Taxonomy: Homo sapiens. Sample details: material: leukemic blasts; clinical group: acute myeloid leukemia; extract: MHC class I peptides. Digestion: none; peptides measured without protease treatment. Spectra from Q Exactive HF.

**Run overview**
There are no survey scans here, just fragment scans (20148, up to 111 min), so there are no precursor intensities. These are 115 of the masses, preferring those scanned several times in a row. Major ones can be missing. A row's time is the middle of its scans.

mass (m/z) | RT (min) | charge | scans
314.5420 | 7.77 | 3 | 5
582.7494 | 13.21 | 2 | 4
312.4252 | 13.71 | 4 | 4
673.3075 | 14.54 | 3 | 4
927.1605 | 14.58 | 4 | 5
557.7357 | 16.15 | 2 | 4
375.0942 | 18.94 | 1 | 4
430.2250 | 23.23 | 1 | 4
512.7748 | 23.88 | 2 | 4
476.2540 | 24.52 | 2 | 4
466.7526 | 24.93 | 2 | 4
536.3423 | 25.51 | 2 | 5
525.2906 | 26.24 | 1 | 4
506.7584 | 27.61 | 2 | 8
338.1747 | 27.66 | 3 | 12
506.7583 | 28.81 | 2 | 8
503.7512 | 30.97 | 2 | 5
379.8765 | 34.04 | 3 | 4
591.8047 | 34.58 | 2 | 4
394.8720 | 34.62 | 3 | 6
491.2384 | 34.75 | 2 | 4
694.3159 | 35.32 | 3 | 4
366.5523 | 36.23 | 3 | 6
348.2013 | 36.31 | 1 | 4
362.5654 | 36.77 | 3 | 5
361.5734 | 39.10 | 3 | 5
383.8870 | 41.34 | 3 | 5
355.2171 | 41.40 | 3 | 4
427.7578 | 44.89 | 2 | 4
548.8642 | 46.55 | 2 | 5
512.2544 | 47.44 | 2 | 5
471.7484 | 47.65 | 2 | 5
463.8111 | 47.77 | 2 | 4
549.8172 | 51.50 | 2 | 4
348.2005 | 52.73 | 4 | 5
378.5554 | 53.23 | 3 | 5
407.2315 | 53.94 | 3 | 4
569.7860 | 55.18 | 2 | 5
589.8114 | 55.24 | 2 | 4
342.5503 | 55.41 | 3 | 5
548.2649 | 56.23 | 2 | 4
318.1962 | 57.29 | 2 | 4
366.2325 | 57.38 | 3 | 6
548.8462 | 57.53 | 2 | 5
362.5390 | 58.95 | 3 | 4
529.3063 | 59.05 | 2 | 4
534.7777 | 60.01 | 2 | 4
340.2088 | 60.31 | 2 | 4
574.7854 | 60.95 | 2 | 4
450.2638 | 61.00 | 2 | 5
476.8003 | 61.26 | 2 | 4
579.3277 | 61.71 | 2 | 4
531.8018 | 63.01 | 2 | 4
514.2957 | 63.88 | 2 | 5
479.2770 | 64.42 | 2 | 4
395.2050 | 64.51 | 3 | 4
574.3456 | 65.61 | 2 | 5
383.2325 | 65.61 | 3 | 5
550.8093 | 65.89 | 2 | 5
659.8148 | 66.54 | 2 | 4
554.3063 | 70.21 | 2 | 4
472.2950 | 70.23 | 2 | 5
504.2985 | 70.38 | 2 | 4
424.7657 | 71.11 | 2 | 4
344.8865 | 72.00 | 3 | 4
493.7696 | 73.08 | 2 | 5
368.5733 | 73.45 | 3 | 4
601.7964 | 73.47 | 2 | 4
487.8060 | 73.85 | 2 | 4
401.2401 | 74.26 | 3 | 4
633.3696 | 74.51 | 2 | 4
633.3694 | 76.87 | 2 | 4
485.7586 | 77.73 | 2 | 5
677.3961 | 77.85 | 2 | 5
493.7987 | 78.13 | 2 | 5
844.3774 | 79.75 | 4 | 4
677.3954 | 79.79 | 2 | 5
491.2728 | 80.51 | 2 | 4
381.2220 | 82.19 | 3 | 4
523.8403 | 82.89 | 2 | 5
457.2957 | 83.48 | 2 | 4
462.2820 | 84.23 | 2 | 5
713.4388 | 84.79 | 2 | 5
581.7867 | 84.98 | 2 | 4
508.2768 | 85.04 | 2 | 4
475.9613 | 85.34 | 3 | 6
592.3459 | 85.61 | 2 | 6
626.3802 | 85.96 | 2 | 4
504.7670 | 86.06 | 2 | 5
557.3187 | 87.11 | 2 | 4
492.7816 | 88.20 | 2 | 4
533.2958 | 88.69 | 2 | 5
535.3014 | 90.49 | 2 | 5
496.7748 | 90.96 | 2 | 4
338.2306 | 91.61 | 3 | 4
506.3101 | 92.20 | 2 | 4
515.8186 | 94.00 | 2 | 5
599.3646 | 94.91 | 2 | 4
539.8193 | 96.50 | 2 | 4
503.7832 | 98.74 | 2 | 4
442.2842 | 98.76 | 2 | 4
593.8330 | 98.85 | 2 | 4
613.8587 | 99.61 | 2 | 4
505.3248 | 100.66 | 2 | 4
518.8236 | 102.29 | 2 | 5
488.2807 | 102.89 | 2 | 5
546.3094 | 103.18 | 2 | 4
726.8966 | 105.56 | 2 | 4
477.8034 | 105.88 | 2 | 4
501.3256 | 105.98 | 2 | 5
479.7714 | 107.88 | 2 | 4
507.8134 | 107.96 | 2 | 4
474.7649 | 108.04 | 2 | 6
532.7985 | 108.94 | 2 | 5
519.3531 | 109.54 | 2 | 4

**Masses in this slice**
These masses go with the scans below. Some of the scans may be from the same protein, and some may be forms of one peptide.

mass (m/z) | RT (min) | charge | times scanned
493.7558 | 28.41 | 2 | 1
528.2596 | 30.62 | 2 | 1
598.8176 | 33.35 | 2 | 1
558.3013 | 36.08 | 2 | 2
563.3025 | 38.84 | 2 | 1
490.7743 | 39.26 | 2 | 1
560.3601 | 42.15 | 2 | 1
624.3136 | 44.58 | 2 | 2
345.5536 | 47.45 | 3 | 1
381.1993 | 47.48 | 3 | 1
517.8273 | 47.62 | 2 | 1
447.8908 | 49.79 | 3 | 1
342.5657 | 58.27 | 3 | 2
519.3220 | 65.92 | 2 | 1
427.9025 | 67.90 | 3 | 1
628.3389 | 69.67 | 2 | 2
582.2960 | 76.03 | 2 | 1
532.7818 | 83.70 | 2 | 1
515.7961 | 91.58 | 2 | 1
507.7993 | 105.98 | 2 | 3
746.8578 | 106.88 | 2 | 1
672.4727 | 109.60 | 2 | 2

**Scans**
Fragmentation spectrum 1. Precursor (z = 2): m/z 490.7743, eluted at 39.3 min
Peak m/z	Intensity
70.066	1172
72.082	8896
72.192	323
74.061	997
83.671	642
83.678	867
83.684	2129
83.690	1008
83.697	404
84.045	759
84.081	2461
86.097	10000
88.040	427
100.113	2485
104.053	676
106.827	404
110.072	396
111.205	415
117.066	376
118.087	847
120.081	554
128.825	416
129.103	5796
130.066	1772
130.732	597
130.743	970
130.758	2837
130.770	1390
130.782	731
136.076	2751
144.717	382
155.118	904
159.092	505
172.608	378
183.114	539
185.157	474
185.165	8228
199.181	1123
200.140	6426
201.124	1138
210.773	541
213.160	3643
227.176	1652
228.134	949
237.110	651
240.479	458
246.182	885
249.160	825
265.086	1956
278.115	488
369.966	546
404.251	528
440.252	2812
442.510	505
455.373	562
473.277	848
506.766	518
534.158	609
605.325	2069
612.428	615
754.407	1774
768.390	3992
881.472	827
Likeliest peptide: VLYNSSAKV
Est. probability: 99%
Close rivals: n/a
Assigned peaks: 86.097 is imm L/I, 72.082 is imm V, 185.165 is a2, 200.140 is AK internal, 768.390 is y7, 213.160 is b2, 136.076 is imm Y, 84.081 is imm K-NH3, 605.325 is y6, 246.182 is y2, 473.277 is y5-H2O, 118.087 is y1, 881.472 is y8, 404.251 is y4, 278.115 is YN internal

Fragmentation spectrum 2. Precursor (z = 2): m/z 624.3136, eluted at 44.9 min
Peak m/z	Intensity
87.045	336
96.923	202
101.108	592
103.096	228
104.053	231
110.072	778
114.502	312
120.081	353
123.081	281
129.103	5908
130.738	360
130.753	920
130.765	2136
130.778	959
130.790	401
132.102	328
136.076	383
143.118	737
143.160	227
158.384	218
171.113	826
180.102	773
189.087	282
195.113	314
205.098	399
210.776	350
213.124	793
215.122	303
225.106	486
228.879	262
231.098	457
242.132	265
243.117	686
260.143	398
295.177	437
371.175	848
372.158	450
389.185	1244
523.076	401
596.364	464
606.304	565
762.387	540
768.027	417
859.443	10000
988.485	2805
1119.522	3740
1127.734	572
Likeliest peptide: KMEPSTAARAW
Est. probability: 99%
Close rivals: n/a
Assigned peaks: 859.443 is y8, 1119.522 is y10, 988.485 is y9, 389.185 is b3, 371.175 is b3-H2O, 243.117 is b2-NH3, 101.108 is a1, 762.387 is y7, 372.158 is b3-NH3, 205.098 is y1, 260.143 is b2, 189.087 is ST internal, 242.132 is b2-H2O, 104.053 is imm M

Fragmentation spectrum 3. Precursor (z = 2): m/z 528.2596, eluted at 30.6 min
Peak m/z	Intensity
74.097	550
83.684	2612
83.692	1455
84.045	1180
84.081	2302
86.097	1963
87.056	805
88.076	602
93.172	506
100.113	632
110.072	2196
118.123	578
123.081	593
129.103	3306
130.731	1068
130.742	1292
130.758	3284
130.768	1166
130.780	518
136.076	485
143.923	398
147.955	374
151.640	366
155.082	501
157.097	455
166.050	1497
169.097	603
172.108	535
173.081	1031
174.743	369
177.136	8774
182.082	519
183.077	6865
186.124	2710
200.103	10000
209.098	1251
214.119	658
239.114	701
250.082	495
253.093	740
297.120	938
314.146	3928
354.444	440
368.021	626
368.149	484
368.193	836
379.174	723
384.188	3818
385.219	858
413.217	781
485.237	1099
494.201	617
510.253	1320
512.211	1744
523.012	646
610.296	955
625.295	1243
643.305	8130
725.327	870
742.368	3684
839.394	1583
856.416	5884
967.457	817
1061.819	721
Likeliest peptide: AQNVGTTHDL
Est. probability: 99%
Close rivals: n/a
Assigned peaks: 200.103 is b2, 643.305 is y6, 183.077 is b2-NH3, 856.416 is y8, 314.146 is b3, 384.188 is y3, 742.368 is y7, 129.103 is VG-CO internal, 186.124 is NV-CO internal, 110.072 is imm H, 86.097 is imm L/I, 839.394 is y8-NH3, 625.295 is y6-H2O, 84.045 is imm Q-NH3, 485.237 is y4, 297.120 is b3-NH3, 385.219 is a4, 967.457 is y9-NH3, 87.056 is imm N, 413.217 is b4, 253.093 is HD internal, 239.114 is TH internal, 214.119 is NV internal, 172.108 is a2, 157.097 is VG internal

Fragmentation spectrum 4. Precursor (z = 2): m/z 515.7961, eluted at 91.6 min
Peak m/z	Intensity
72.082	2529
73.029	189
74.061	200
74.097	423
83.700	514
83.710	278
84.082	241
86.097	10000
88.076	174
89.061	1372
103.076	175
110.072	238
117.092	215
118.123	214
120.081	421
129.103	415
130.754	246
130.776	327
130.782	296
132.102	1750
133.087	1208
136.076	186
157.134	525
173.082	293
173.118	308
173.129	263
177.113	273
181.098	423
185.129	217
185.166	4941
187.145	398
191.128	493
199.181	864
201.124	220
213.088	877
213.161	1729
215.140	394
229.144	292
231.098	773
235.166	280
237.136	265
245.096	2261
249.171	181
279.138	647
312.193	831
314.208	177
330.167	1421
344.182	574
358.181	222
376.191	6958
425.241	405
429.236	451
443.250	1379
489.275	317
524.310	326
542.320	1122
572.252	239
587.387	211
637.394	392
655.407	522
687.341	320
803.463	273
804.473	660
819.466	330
Likeliest peptide: VITEVIPM(ox)L
Est. probability: 99%
Close rivals: n/a
Assigned peaks: 86.097 is imm L/I, 376.191 is y3, 185.166 is a2, 72.082 is imm V, 245.096 is PM(ox) internal, 132.102 is y1, 213.161 is b2, 330.167 is TEV internal, 443.250 is b4, 542.320 is b5, 213.088 is TE-H2O internal, 312.193 is y3-CH4SO, 231.098 is TE internal, 279.138 is y2, 344.182 is ITE internal, 655.407 is b6, 425.241 is b4-H2O, 215.140 is y2-CH4SO, 637.394 is b6-H2O, 524.310 is b5-H2O, 489.275 is y4, 358.181 is y3-H2O, 74.061 is imm T, 314.208 is b3

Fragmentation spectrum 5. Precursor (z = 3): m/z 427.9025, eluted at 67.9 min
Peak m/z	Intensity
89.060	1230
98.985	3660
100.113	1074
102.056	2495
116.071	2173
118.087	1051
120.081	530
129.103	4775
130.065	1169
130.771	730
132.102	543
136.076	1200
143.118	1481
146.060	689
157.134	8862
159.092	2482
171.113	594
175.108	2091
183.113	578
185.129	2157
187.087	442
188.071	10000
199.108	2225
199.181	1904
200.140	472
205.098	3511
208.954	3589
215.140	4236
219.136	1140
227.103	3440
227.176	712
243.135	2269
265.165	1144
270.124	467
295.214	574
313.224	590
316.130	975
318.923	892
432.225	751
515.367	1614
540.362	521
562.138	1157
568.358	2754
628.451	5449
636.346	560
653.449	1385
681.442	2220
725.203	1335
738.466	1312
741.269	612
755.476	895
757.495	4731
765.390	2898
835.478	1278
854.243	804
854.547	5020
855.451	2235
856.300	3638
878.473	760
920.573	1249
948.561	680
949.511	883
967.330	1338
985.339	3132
Likeliest peptide: KAIPRPDGIEW
Est. probability: 90%
Close rivals: n/a
Assigned peaks: 205.098 is y1, 102.056 is imm E, 159.092 is imm W, 835.478 is b8, 920.573 is a9, 316.130 is y2-H2O, 948.561 is b9, 313.224 is b3, 183.113 is b2-NH3, 295.214 is b3-H2O, 200.140 is b2, 187.087 is y1-H2O

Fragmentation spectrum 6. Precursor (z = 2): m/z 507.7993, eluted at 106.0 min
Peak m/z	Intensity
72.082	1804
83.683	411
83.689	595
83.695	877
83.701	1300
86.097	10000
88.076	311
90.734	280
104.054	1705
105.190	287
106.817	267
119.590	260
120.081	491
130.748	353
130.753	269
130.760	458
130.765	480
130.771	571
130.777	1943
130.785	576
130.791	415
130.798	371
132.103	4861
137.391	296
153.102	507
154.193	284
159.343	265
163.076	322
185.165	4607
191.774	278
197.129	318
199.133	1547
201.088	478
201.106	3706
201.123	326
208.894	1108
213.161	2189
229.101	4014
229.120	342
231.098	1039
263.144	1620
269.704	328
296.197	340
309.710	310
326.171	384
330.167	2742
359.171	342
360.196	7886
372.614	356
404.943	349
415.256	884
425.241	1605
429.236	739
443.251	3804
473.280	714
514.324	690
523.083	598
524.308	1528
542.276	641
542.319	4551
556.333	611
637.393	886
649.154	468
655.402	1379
Against scan 4, this peptide measures about 15.99 Da lighter. The peaks in common include that scan's b2, b4, b5, b6 and y1. Shifted by that mass: that scan's y2 to 263.144, y3 to 360.196, y4 to 473.280.
Likeliest peptide: VITEVIPML
Est. probability: 99%
Close rivals: n/a
Assigned peaks: 86.097 is imm L/I, 360.196 is y3, 132.103 is y1, 185.165 is a2, 542.319 is b5, 229.101 is PM internal, 443.251 is b4, 201.106 is PM-CO internal, 330.167 is TEV internal, 213.161 is b2, 72.082 is imm V, 104.054 is imm M, 263.144 is y2, 425.241 is b4-H2O, 524.308 is b5-H2O, 655.402 is b6, 231.098 is TE internal, 637.393 is b6-H2O, 415.256 is a4, 473.280 is y4, 514.324 is a5, 229.120 is EV internal, 296.197 is b3-H2O, 201.123 is EV-CO internal

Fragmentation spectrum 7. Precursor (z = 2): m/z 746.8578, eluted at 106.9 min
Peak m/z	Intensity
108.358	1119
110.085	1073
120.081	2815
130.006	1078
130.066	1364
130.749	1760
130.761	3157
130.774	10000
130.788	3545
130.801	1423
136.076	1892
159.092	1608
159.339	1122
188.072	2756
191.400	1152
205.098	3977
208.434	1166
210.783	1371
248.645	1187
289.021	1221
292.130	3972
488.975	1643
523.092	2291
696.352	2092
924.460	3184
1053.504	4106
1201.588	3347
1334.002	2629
Likeliest peptide: (pyro)-QTVQEDLRTFSW
Est. probability: 90%
Close rivals: n/a
Assigned peaks: 1053.504 is y8, 205.098 is y1, 292.130 is y2, 1201.588 is b10, 924.460 is y7, 120.081 is imm F, 696.352 is y5, 159.092 is imm W

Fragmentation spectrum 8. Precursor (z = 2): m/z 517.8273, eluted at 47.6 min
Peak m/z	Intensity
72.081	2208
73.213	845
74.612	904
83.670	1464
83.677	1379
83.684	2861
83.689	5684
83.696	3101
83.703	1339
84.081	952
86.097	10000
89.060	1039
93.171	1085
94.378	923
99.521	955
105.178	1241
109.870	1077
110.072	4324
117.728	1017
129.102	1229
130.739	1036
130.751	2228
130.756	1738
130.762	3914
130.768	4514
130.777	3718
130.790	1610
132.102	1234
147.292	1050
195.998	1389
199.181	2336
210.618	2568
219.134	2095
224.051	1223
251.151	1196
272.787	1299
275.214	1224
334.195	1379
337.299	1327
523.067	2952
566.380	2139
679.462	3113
Likeliest peptide: KRPAILHSL
Est. probability: 95%
Close rivals: n/a
Assigned peaks: 86.097 is imm L/I, 110.072 is imm H, 679.462 is b6, 566.380 is b5, 219.134 is y2, 132.102 is y1, 84.081 is imm K-NH3

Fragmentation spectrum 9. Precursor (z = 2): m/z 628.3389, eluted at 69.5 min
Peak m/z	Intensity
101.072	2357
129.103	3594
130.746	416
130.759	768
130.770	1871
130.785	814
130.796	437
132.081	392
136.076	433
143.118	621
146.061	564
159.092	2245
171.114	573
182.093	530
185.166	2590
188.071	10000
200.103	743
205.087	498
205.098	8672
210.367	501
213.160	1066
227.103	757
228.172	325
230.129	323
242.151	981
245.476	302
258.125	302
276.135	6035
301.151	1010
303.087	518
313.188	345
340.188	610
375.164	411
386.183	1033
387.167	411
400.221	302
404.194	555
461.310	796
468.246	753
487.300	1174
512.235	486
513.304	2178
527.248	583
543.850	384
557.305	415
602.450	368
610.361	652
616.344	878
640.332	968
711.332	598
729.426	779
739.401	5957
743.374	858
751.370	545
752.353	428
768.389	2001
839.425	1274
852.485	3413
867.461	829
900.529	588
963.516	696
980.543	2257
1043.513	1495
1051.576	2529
Likeliest peptide: IVKGDPELQAW
Est. probability: 99%
Close rivals: n/a
Assigned peaks: 205.098 is y1, 276.135 is y2, 739.401 is b7, 852.485 is b8, 185.166 is a2, 1051.576 is b10, 101.072 is imm Q, 980.543 is b9, 159.092 is imm W, 513.304 is b5, 1043.513 is y9, 213.160 is b2, 386.183 is y3-H2O, 301.151 is KGD internal, 242.151 is LQ internal, 743.374 is y6, 227.103 is PE internal, 468.246 is PELQ internal, 200.103 is QA internal, 963.516 is b9-NH3, 610.361 is b6, 340.188 is PEL internal, 404.194 is y3, 387.167 is y3-NH3, 313.188 is LQA internal, 228.172 is VK internal, 258.125 is y2-H2O, 400.221 is VKGD internal

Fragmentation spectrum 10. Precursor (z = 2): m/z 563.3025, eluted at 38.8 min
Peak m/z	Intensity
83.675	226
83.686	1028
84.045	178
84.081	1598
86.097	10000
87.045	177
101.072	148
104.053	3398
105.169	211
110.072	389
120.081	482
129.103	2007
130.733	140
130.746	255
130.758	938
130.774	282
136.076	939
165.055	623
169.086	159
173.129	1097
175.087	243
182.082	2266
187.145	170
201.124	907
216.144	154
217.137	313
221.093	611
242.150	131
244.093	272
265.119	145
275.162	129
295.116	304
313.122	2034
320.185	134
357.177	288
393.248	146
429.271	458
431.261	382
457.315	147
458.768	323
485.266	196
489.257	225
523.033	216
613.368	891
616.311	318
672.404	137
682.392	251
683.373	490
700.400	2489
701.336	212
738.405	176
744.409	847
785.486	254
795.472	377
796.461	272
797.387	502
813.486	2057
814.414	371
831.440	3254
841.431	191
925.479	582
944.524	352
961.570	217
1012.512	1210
Likeliest peptide: ISKKDQIMY
Est. probability: 99%
Close rivals: n/a
Assigned peaks: 86.097 is imm L/I, 104.053 is imm M, 700.400 is b6, 182.082 is y1, 813.486 is b7, 313.122 is y2, 84.081 is imm K-NH3, 1012.512 is y8, 173.129 is a2, 136.076 is imm Y, 201.124 is b2, 925.479 is y7, 797.387 is y6, 683.373 is b6-NH3, 795.472 is b7-H2O, 944.524 is b8, 357.177 is DQI internal, 244.093 is DQ internal, 796.461 is b7-NH3, 785.486 is a7, 682.392 is b6-H2O, 84.045 is imm Q-NH3, 101.072 is imm Q, 457.315 is b4, 672.404 is a6, 242.150 is QI internal

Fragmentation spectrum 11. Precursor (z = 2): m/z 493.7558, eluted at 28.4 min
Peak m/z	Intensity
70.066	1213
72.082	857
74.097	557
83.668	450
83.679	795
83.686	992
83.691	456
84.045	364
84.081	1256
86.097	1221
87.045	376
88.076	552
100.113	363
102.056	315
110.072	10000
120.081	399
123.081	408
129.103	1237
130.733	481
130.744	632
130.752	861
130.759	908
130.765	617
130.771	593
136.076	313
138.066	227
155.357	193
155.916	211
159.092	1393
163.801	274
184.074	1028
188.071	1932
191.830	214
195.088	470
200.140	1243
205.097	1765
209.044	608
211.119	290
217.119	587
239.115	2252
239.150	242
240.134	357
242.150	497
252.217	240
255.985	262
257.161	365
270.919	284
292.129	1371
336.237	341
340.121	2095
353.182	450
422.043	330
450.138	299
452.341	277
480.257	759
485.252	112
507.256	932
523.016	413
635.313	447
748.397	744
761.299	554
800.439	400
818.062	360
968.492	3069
Likeliest peptide: HTIQKSSW
Est. probability: 99%
Close rivals: n/a
Assigned peaks: 110.072 is imm H, 239.115 is b2, 205.097 is y1, 159.092 is imm W, 292.129 is y2, 84.081 is imm K-NH3, 86.097 is imm L/I, 507.256 is y4, 480.257 is b4, 748.397 is y6, 635.313 is y5, 84.045 is imm Q-NH3, 211.119 is a2

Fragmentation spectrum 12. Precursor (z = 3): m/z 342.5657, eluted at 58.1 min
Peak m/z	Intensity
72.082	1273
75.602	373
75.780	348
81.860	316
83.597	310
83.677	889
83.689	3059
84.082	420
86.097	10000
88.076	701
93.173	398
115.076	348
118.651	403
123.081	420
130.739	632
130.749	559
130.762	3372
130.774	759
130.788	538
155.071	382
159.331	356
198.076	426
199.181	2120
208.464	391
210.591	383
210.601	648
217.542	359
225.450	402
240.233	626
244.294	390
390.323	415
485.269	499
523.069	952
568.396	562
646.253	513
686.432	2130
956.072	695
Likeliest peptide: no confident match

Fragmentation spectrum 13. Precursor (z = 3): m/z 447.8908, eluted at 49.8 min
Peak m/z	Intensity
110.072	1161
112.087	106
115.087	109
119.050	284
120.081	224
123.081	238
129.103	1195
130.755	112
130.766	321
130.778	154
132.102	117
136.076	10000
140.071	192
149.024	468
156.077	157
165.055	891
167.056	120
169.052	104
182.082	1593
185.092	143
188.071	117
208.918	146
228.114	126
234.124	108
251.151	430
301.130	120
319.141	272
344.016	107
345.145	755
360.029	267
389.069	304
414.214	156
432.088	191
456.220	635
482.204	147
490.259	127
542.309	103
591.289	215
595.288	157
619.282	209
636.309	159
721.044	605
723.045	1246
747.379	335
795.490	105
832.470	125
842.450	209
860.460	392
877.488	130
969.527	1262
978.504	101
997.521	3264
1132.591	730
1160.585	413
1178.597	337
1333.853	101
Likeliest peptide: (pyro)-QTSRYKLHYY
Est. probability: 99%
Close rivals: n/a
Assigned peaks: 136.076 is imm Y, 997.521 is b8, 182.082 is y1, 969.527 is a8, 110.072 is imm H, 345.145 is y2, 1132.591 is a9, 456.220 is b4, 251.151 is LH internal, 1160.585 is b9, 860.460 is b7, 747.379 is b6, 591.289 is a5, 619.282 is b5, 842.450 is b7-H2O, 595.288 is y4, 414.214 is LHY internal, 482.204 is y3, 185.092 is a2, 490.259 is b8-H2O++, 832.470 is a7, 301.130 is HY internal, 112.087 is imm R-NH3, 542.309 is YKLH internal

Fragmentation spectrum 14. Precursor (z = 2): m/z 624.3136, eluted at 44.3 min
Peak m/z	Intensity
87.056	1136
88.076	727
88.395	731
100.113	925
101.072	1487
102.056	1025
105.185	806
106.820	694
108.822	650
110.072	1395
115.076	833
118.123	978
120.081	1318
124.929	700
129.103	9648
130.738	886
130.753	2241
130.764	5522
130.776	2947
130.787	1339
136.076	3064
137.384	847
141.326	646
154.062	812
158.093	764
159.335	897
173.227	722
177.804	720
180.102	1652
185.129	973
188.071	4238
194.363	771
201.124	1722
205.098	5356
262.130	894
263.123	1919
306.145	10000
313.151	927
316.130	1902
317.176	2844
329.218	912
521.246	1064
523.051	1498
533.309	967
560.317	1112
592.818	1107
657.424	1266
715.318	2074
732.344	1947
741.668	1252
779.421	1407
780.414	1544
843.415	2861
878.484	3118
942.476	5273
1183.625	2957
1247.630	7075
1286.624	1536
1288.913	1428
Likeliest peptide: NARM(ox)PEKVTW
Est. probability: 90%
Close rivals: n/a
Assigned peaks: 306.145 is y2, 205.098 is y1, 942.476 is b8, 878.484 is b8-CH4SO, 843.415 is b7, 715.318 is b6, 779.421 is b7-CH4SO, 87.056 is a1, 102.056 is imm E, 533.309 is y4, 329.218 is KVT internal, 158.093 is a2

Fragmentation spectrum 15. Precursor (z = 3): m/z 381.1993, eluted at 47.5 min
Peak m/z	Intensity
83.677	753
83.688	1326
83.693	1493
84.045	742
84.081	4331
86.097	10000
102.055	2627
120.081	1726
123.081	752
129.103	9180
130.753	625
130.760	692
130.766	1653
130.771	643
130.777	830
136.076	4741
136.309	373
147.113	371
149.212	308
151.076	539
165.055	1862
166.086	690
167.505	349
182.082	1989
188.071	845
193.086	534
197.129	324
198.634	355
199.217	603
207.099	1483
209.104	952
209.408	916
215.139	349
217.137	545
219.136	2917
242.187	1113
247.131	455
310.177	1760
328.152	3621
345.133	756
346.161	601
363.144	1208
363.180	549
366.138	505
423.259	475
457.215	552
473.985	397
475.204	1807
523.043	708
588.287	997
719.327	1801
Likeliest peptide: HAHEIMLKY
Est. probability: 70%
Close rivals: HAHELMLKY - 25%
Assigned peaks (first sequence): 86.097 is imm L/I, 136.076 is imm Y, 84.081 is imm K-NH3, 328.152 is b3-H2O, 102.055 is imm E, 182.082 is y1, 475.204 is b4, 719.327 is b6, 310.177 is y2, 588.287 is b5, 209.104 is b2, 84.045 is imm E-H2O, 346.161 is b3, 423.259 is y3

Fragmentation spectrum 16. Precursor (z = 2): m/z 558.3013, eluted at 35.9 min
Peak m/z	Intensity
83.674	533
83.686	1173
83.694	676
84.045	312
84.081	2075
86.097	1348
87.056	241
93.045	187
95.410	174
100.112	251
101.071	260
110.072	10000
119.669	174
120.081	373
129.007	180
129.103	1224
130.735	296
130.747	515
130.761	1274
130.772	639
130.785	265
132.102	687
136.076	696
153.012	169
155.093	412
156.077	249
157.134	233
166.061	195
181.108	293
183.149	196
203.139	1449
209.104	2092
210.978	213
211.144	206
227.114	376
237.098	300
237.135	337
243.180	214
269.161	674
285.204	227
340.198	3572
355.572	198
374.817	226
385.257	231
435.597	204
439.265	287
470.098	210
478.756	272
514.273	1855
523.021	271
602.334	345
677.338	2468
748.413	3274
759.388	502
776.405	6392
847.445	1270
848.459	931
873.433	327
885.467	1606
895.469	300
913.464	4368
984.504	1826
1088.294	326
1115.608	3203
Likeliest peptide: KRNDYVHAL
Est. probability: 99%
Close rivals: n/a
Assigned peaks: 110.072 is imm H, 776.405 is b6, 913.464 is b7, 340.198 is y3, 748.413 is a6, 677.338 is b5, 209.104 is HA internal, 84.081 is imm K-NH3, 514.273 is b4, 984.504 is b8, 885.467 is a7, 203.139 is y2, 86.097 is imm L/I, 136.076 is imm Y, 132.102 is y1, 602.334 is y5, 237.135 is VH internal, 181.108 is HA-CO internal, 439.265 is y4, 87.056 is imm N, 285.204 is b2

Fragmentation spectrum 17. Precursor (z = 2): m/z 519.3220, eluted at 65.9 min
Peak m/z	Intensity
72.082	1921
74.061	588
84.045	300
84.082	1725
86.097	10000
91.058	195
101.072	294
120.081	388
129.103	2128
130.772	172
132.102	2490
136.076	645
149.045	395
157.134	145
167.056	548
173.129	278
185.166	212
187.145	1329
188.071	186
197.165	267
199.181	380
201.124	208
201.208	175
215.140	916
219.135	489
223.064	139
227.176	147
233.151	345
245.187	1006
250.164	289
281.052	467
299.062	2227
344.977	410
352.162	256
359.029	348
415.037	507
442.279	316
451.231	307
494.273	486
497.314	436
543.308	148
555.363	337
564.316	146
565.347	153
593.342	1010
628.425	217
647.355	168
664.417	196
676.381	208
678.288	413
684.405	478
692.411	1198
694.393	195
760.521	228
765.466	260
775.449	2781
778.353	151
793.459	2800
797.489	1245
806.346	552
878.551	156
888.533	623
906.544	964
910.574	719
Likeliest peptide: KLDHVVTII
Est. probability: 55%
Close rivals: KHLDVVTLL - 25%; TLQHIVTLL - 15%
Assigned peaks (first sequence): 86.097 is imm L/I, 793.459 is b7, 775.449 is b7-H2O, 132.102 is y1, 72.082 is imm V, 84.082 is imm K-NH3, 187.145 is TI-CO internal, 692.411 is b6, 593.342 is b5, 245.187 is y2, 906.544 is b8, 215.140 is TI internal, 888.533 is b8-H2O, 74.061 is imm T, 494.273 is b4, 451.231 is DHVV internal, 173.129 is VT-CO internal, 765.466 is a7, 352.162 is DHV internal, 201.124 is VT internal, 664.417 is a6, 878.551 is a8, 565.347 is a5, 227.176 is y2-H2O

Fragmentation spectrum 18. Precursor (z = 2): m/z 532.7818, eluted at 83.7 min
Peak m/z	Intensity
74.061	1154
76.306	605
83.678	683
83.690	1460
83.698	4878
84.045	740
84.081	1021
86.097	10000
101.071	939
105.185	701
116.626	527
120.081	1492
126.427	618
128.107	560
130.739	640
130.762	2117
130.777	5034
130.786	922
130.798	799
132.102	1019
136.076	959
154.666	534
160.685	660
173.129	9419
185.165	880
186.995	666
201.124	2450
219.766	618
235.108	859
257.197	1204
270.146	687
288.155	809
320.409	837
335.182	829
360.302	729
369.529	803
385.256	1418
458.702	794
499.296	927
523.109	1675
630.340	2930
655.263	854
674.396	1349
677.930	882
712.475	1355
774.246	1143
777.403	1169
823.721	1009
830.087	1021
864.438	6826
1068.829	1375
Likeliest peptide: SLSFMNPRL
Est. probability: 99%
Close rivals: n/a
Assigned peaks: 86.097 is imm L/I, 173.129 is a2, 864.438 is y7, 630.340 is y5, 201.124 is b2, 120.081 is imm F, 385.256 is y3, 777.403 is y6, 132.102 is y1, 499.296 is y4, 235.108 is SF internal, 288.155 is b3, 270.146 is b3-H2O

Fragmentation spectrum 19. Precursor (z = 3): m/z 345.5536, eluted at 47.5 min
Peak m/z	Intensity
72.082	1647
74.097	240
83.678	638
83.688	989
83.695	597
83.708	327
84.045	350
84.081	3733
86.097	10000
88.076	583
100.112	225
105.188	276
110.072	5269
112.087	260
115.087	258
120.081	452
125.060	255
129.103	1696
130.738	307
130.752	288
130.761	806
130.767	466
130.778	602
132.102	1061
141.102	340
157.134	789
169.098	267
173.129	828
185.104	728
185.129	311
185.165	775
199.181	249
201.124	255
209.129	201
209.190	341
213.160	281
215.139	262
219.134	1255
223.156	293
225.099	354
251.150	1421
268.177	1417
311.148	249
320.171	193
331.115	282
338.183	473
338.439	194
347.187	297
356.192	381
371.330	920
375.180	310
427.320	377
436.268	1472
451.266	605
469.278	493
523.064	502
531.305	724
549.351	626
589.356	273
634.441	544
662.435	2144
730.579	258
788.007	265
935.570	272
Likeliest peptide: KRPAILHSL
Est. probability: 99%
Close rivals: n/a
Assigned peaks: 86.097 is imm L/I, 110.072 is imm H, 84.081 is imm K-NH3, 662.435 is b6-NH3, 436.268 is b4-NH3, 251.150 is LH internal, 268.177 is b2-NH3, 219.134 is y2, 132.102 is y1, 157.134 is AI-CO internal, 549.351 is b5-NH3, 451.266 is y4-H2O, 469.278 is y4, 338.183 is y3-H2O, 356.192 is y3, 225.099 is HS internal, 141.102 is PA-CO internal, 185.129 is AI internal, 223.156 is LH-CO internal, 169.098 is PA internal, 112.087 is imm R-NH3, 201.124 is y2-H2O

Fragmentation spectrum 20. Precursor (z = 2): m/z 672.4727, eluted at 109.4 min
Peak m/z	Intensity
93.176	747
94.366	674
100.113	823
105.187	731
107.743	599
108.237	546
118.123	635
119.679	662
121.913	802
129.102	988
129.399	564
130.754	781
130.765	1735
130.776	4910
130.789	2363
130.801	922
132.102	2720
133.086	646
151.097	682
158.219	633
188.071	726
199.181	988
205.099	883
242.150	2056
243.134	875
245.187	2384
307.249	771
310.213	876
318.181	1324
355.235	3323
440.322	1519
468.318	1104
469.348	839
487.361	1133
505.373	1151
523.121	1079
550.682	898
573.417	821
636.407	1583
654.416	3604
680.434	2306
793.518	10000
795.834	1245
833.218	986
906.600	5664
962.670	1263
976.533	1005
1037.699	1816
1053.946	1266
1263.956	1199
Likeliest peptide: not identified

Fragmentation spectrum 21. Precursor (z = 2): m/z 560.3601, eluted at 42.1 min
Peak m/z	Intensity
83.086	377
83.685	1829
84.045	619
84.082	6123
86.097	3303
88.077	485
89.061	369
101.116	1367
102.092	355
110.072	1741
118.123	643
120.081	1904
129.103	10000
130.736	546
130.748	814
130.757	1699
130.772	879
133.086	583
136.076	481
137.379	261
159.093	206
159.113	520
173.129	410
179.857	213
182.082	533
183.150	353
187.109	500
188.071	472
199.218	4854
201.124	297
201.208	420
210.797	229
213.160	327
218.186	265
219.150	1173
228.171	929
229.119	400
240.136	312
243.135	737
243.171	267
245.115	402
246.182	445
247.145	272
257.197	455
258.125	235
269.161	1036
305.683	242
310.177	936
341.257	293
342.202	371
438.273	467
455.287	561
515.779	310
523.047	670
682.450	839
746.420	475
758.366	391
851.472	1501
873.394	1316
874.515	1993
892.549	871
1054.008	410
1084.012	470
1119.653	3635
Likeliest peptide: KVIELVKKY
Est. probability: 90%
Close rivals: n/a
Assigned peaks: 84.082 is imm K-NH3, 86.097 is imm L/I, 310.177 is y2, 228.171 is b2, 892.549 is y7, 682.450 is b6, 84.045 is imm E-H2O, 182.082 is y1, 136.076 is imm Y, 438.273 is y3, 341.257 is b3

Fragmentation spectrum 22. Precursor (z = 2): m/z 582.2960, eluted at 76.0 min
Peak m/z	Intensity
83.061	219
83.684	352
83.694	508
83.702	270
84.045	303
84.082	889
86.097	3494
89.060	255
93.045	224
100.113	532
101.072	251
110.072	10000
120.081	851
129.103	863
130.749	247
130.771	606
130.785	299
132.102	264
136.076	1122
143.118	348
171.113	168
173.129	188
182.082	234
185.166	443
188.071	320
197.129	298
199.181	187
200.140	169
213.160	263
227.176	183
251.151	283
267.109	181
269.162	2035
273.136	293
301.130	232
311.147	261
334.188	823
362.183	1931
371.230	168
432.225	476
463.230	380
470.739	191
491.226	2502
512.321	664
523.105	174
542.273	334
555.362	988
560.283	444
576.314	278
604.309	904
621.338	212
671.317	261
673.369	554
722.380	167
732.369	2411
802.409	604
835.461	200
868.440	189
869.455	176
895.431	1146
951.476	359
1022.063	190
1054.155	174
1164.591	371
Likeliest peptide: (pyro)-QLHEIQYHL
Est. probability: 99%
Close rivals: n/a
Assigned peaks: 110.072 is imm H, 86.097 is imm L/I, 491.226 is b4, 732.369 is b6, 269.162 is y2, 362.183 is b3, 895.431 is b7, 136.076 is imm Y, 604.309 is b5, 334.188 is a3, 802.409 is y6, 673.369 is y5, 432.225 is y3, 560.283 is y4, 463.230 is a4, 542.273 is y4-H2O, 84.045 is a1, 197.129 is a2, 273.136 is YH-CO internal, 251.151 is y2-H2O, 576.314 is a5, 132.102 is y1, 101.072 is imm Q, 301.130 is YH internal, 267.109 is HE internal

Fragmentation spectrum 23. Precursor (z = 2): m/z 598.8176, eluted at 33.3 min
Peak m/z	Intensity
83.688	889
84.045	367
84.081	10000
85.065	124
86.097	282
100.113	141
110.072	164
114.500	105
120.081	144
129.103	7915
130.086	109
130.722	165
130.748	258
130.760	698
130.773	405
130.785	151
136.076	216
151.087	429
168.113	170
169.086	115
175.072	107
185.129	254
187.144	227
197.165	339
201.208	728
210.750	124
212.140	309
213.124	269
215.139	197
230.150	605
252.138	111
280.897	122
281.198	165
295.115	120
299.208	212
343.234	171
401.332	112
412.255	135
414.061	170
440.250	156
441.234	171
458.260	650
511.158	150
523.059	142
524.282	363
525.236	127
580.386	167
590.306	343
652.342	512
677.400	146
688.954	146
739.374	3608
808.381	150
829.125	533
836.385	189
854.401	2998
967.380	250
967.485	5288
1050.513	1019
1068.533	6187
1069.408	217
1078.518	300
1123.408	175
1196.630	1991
Likeliest peptide: KTLDSQTRTF
Est. probability: 99%
Close rivals: n/a
Assigned peaks: 84.081 is imm K-NH3, 1068.533 is y9, 967.485 is y8, 739.374 is y6, 854.401 is y7, 1196.630 is parent, 1050.513 is y9-H2O, 458.260 is b4, 230.150 is b2, 652.342 is y5, 84.045 is imm Q-NH3, 524.282 is y4, 590.306 is parent-NH3++, 212.140 is b2-H2O, 86.097 is imm L/I, 213.124 is b2-NH3, 187.144 is TL-CO internal, 215.139 is TL internal, 836.385 is y7-H2O, 343.234 is b3, 441.234 is b4-NH3, 440.250 is b4-H2O, 120.081 is imm F

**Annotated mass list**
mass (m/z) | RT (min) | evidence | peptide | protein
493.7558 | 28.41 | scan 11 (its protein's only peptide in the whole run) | HTIQKSSW | FBXL3 (rests on one peptide)
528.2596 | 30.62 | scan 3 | AQNVGTTHDL | BLMH
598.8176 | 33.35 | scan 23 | KTLDSQTRTF | BAG6
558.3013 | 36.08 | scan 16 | KRNDYVHAL | PRMT1
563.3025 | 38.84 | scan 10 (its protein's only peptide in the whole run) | ISKKDQIMY | NVL (rests on one peptide)
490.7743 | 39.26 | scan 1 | VLYNSSAKV | U2SURP
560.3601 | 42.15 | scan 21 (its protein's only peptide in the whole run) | KVIELVKKY | MYBL2 (rests on one peptide)
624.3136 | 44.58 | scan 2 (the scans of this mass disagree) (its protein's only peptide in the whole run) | KMEPSTAARAW | DDOST (rests on one peptide)
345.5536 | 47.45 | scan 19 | KRPAILHSL | STXBP5 (or a close relative)
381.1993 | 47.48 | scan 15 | HAHEIMLKY (I or L uncertain) | STXBP5 (or a close relative)
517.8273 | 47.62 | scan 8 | KRPAILHSL | STXBP5 (or a close relative)
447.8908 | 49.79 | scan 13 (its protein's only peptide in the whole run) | (pyro)-QTSRYKLHYY | TRAPPC1 (rests on one peptide)
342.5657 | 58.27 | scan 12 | unknown | -
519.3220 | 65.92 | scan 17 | KLDHVVTII (uncertain) | PRMT1, if the peptide is right
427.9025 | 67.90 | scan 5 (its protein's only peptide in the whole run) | KAIPRPDGIEW | TENT2 (rests on one peptide)
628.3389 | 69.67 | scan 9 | IVKGDPELQAW | ALOX12
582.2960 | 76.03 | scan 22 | (pyro)-QLHEIQYHL | ALOX12
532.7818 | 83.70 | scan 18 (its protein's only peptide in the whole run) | SLSFMNPRL | AP3M1 (rests on one peptide)
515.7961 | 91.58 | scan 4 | VITEVIPM(ox)L | STXBP5
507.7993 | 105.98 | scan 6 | VITEVIPML | STXBP5
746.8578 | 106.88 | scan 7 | (pyro)-QTVQEDLRTFSW | G3BP1
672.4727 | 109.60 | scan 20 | unknown | -

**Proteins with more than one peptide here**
- Scans 4, 6, 8, 15 and 19: 3 peptides of Syntaxin-binding protein 5 (STXBP5, Q5T5C0). These scans cover residues 130-138, 535-543 and 1135-1143 of its 1151 residues. 2 of the peptides could also come from a close relative.
- Scans 9 and 22: 2 peptides of Polyunsaturated fatty acid lipoxygenase ALOX12 (ALOX12, P18054). These scans cover residues 353-361 and 488-498 of its 663 residues.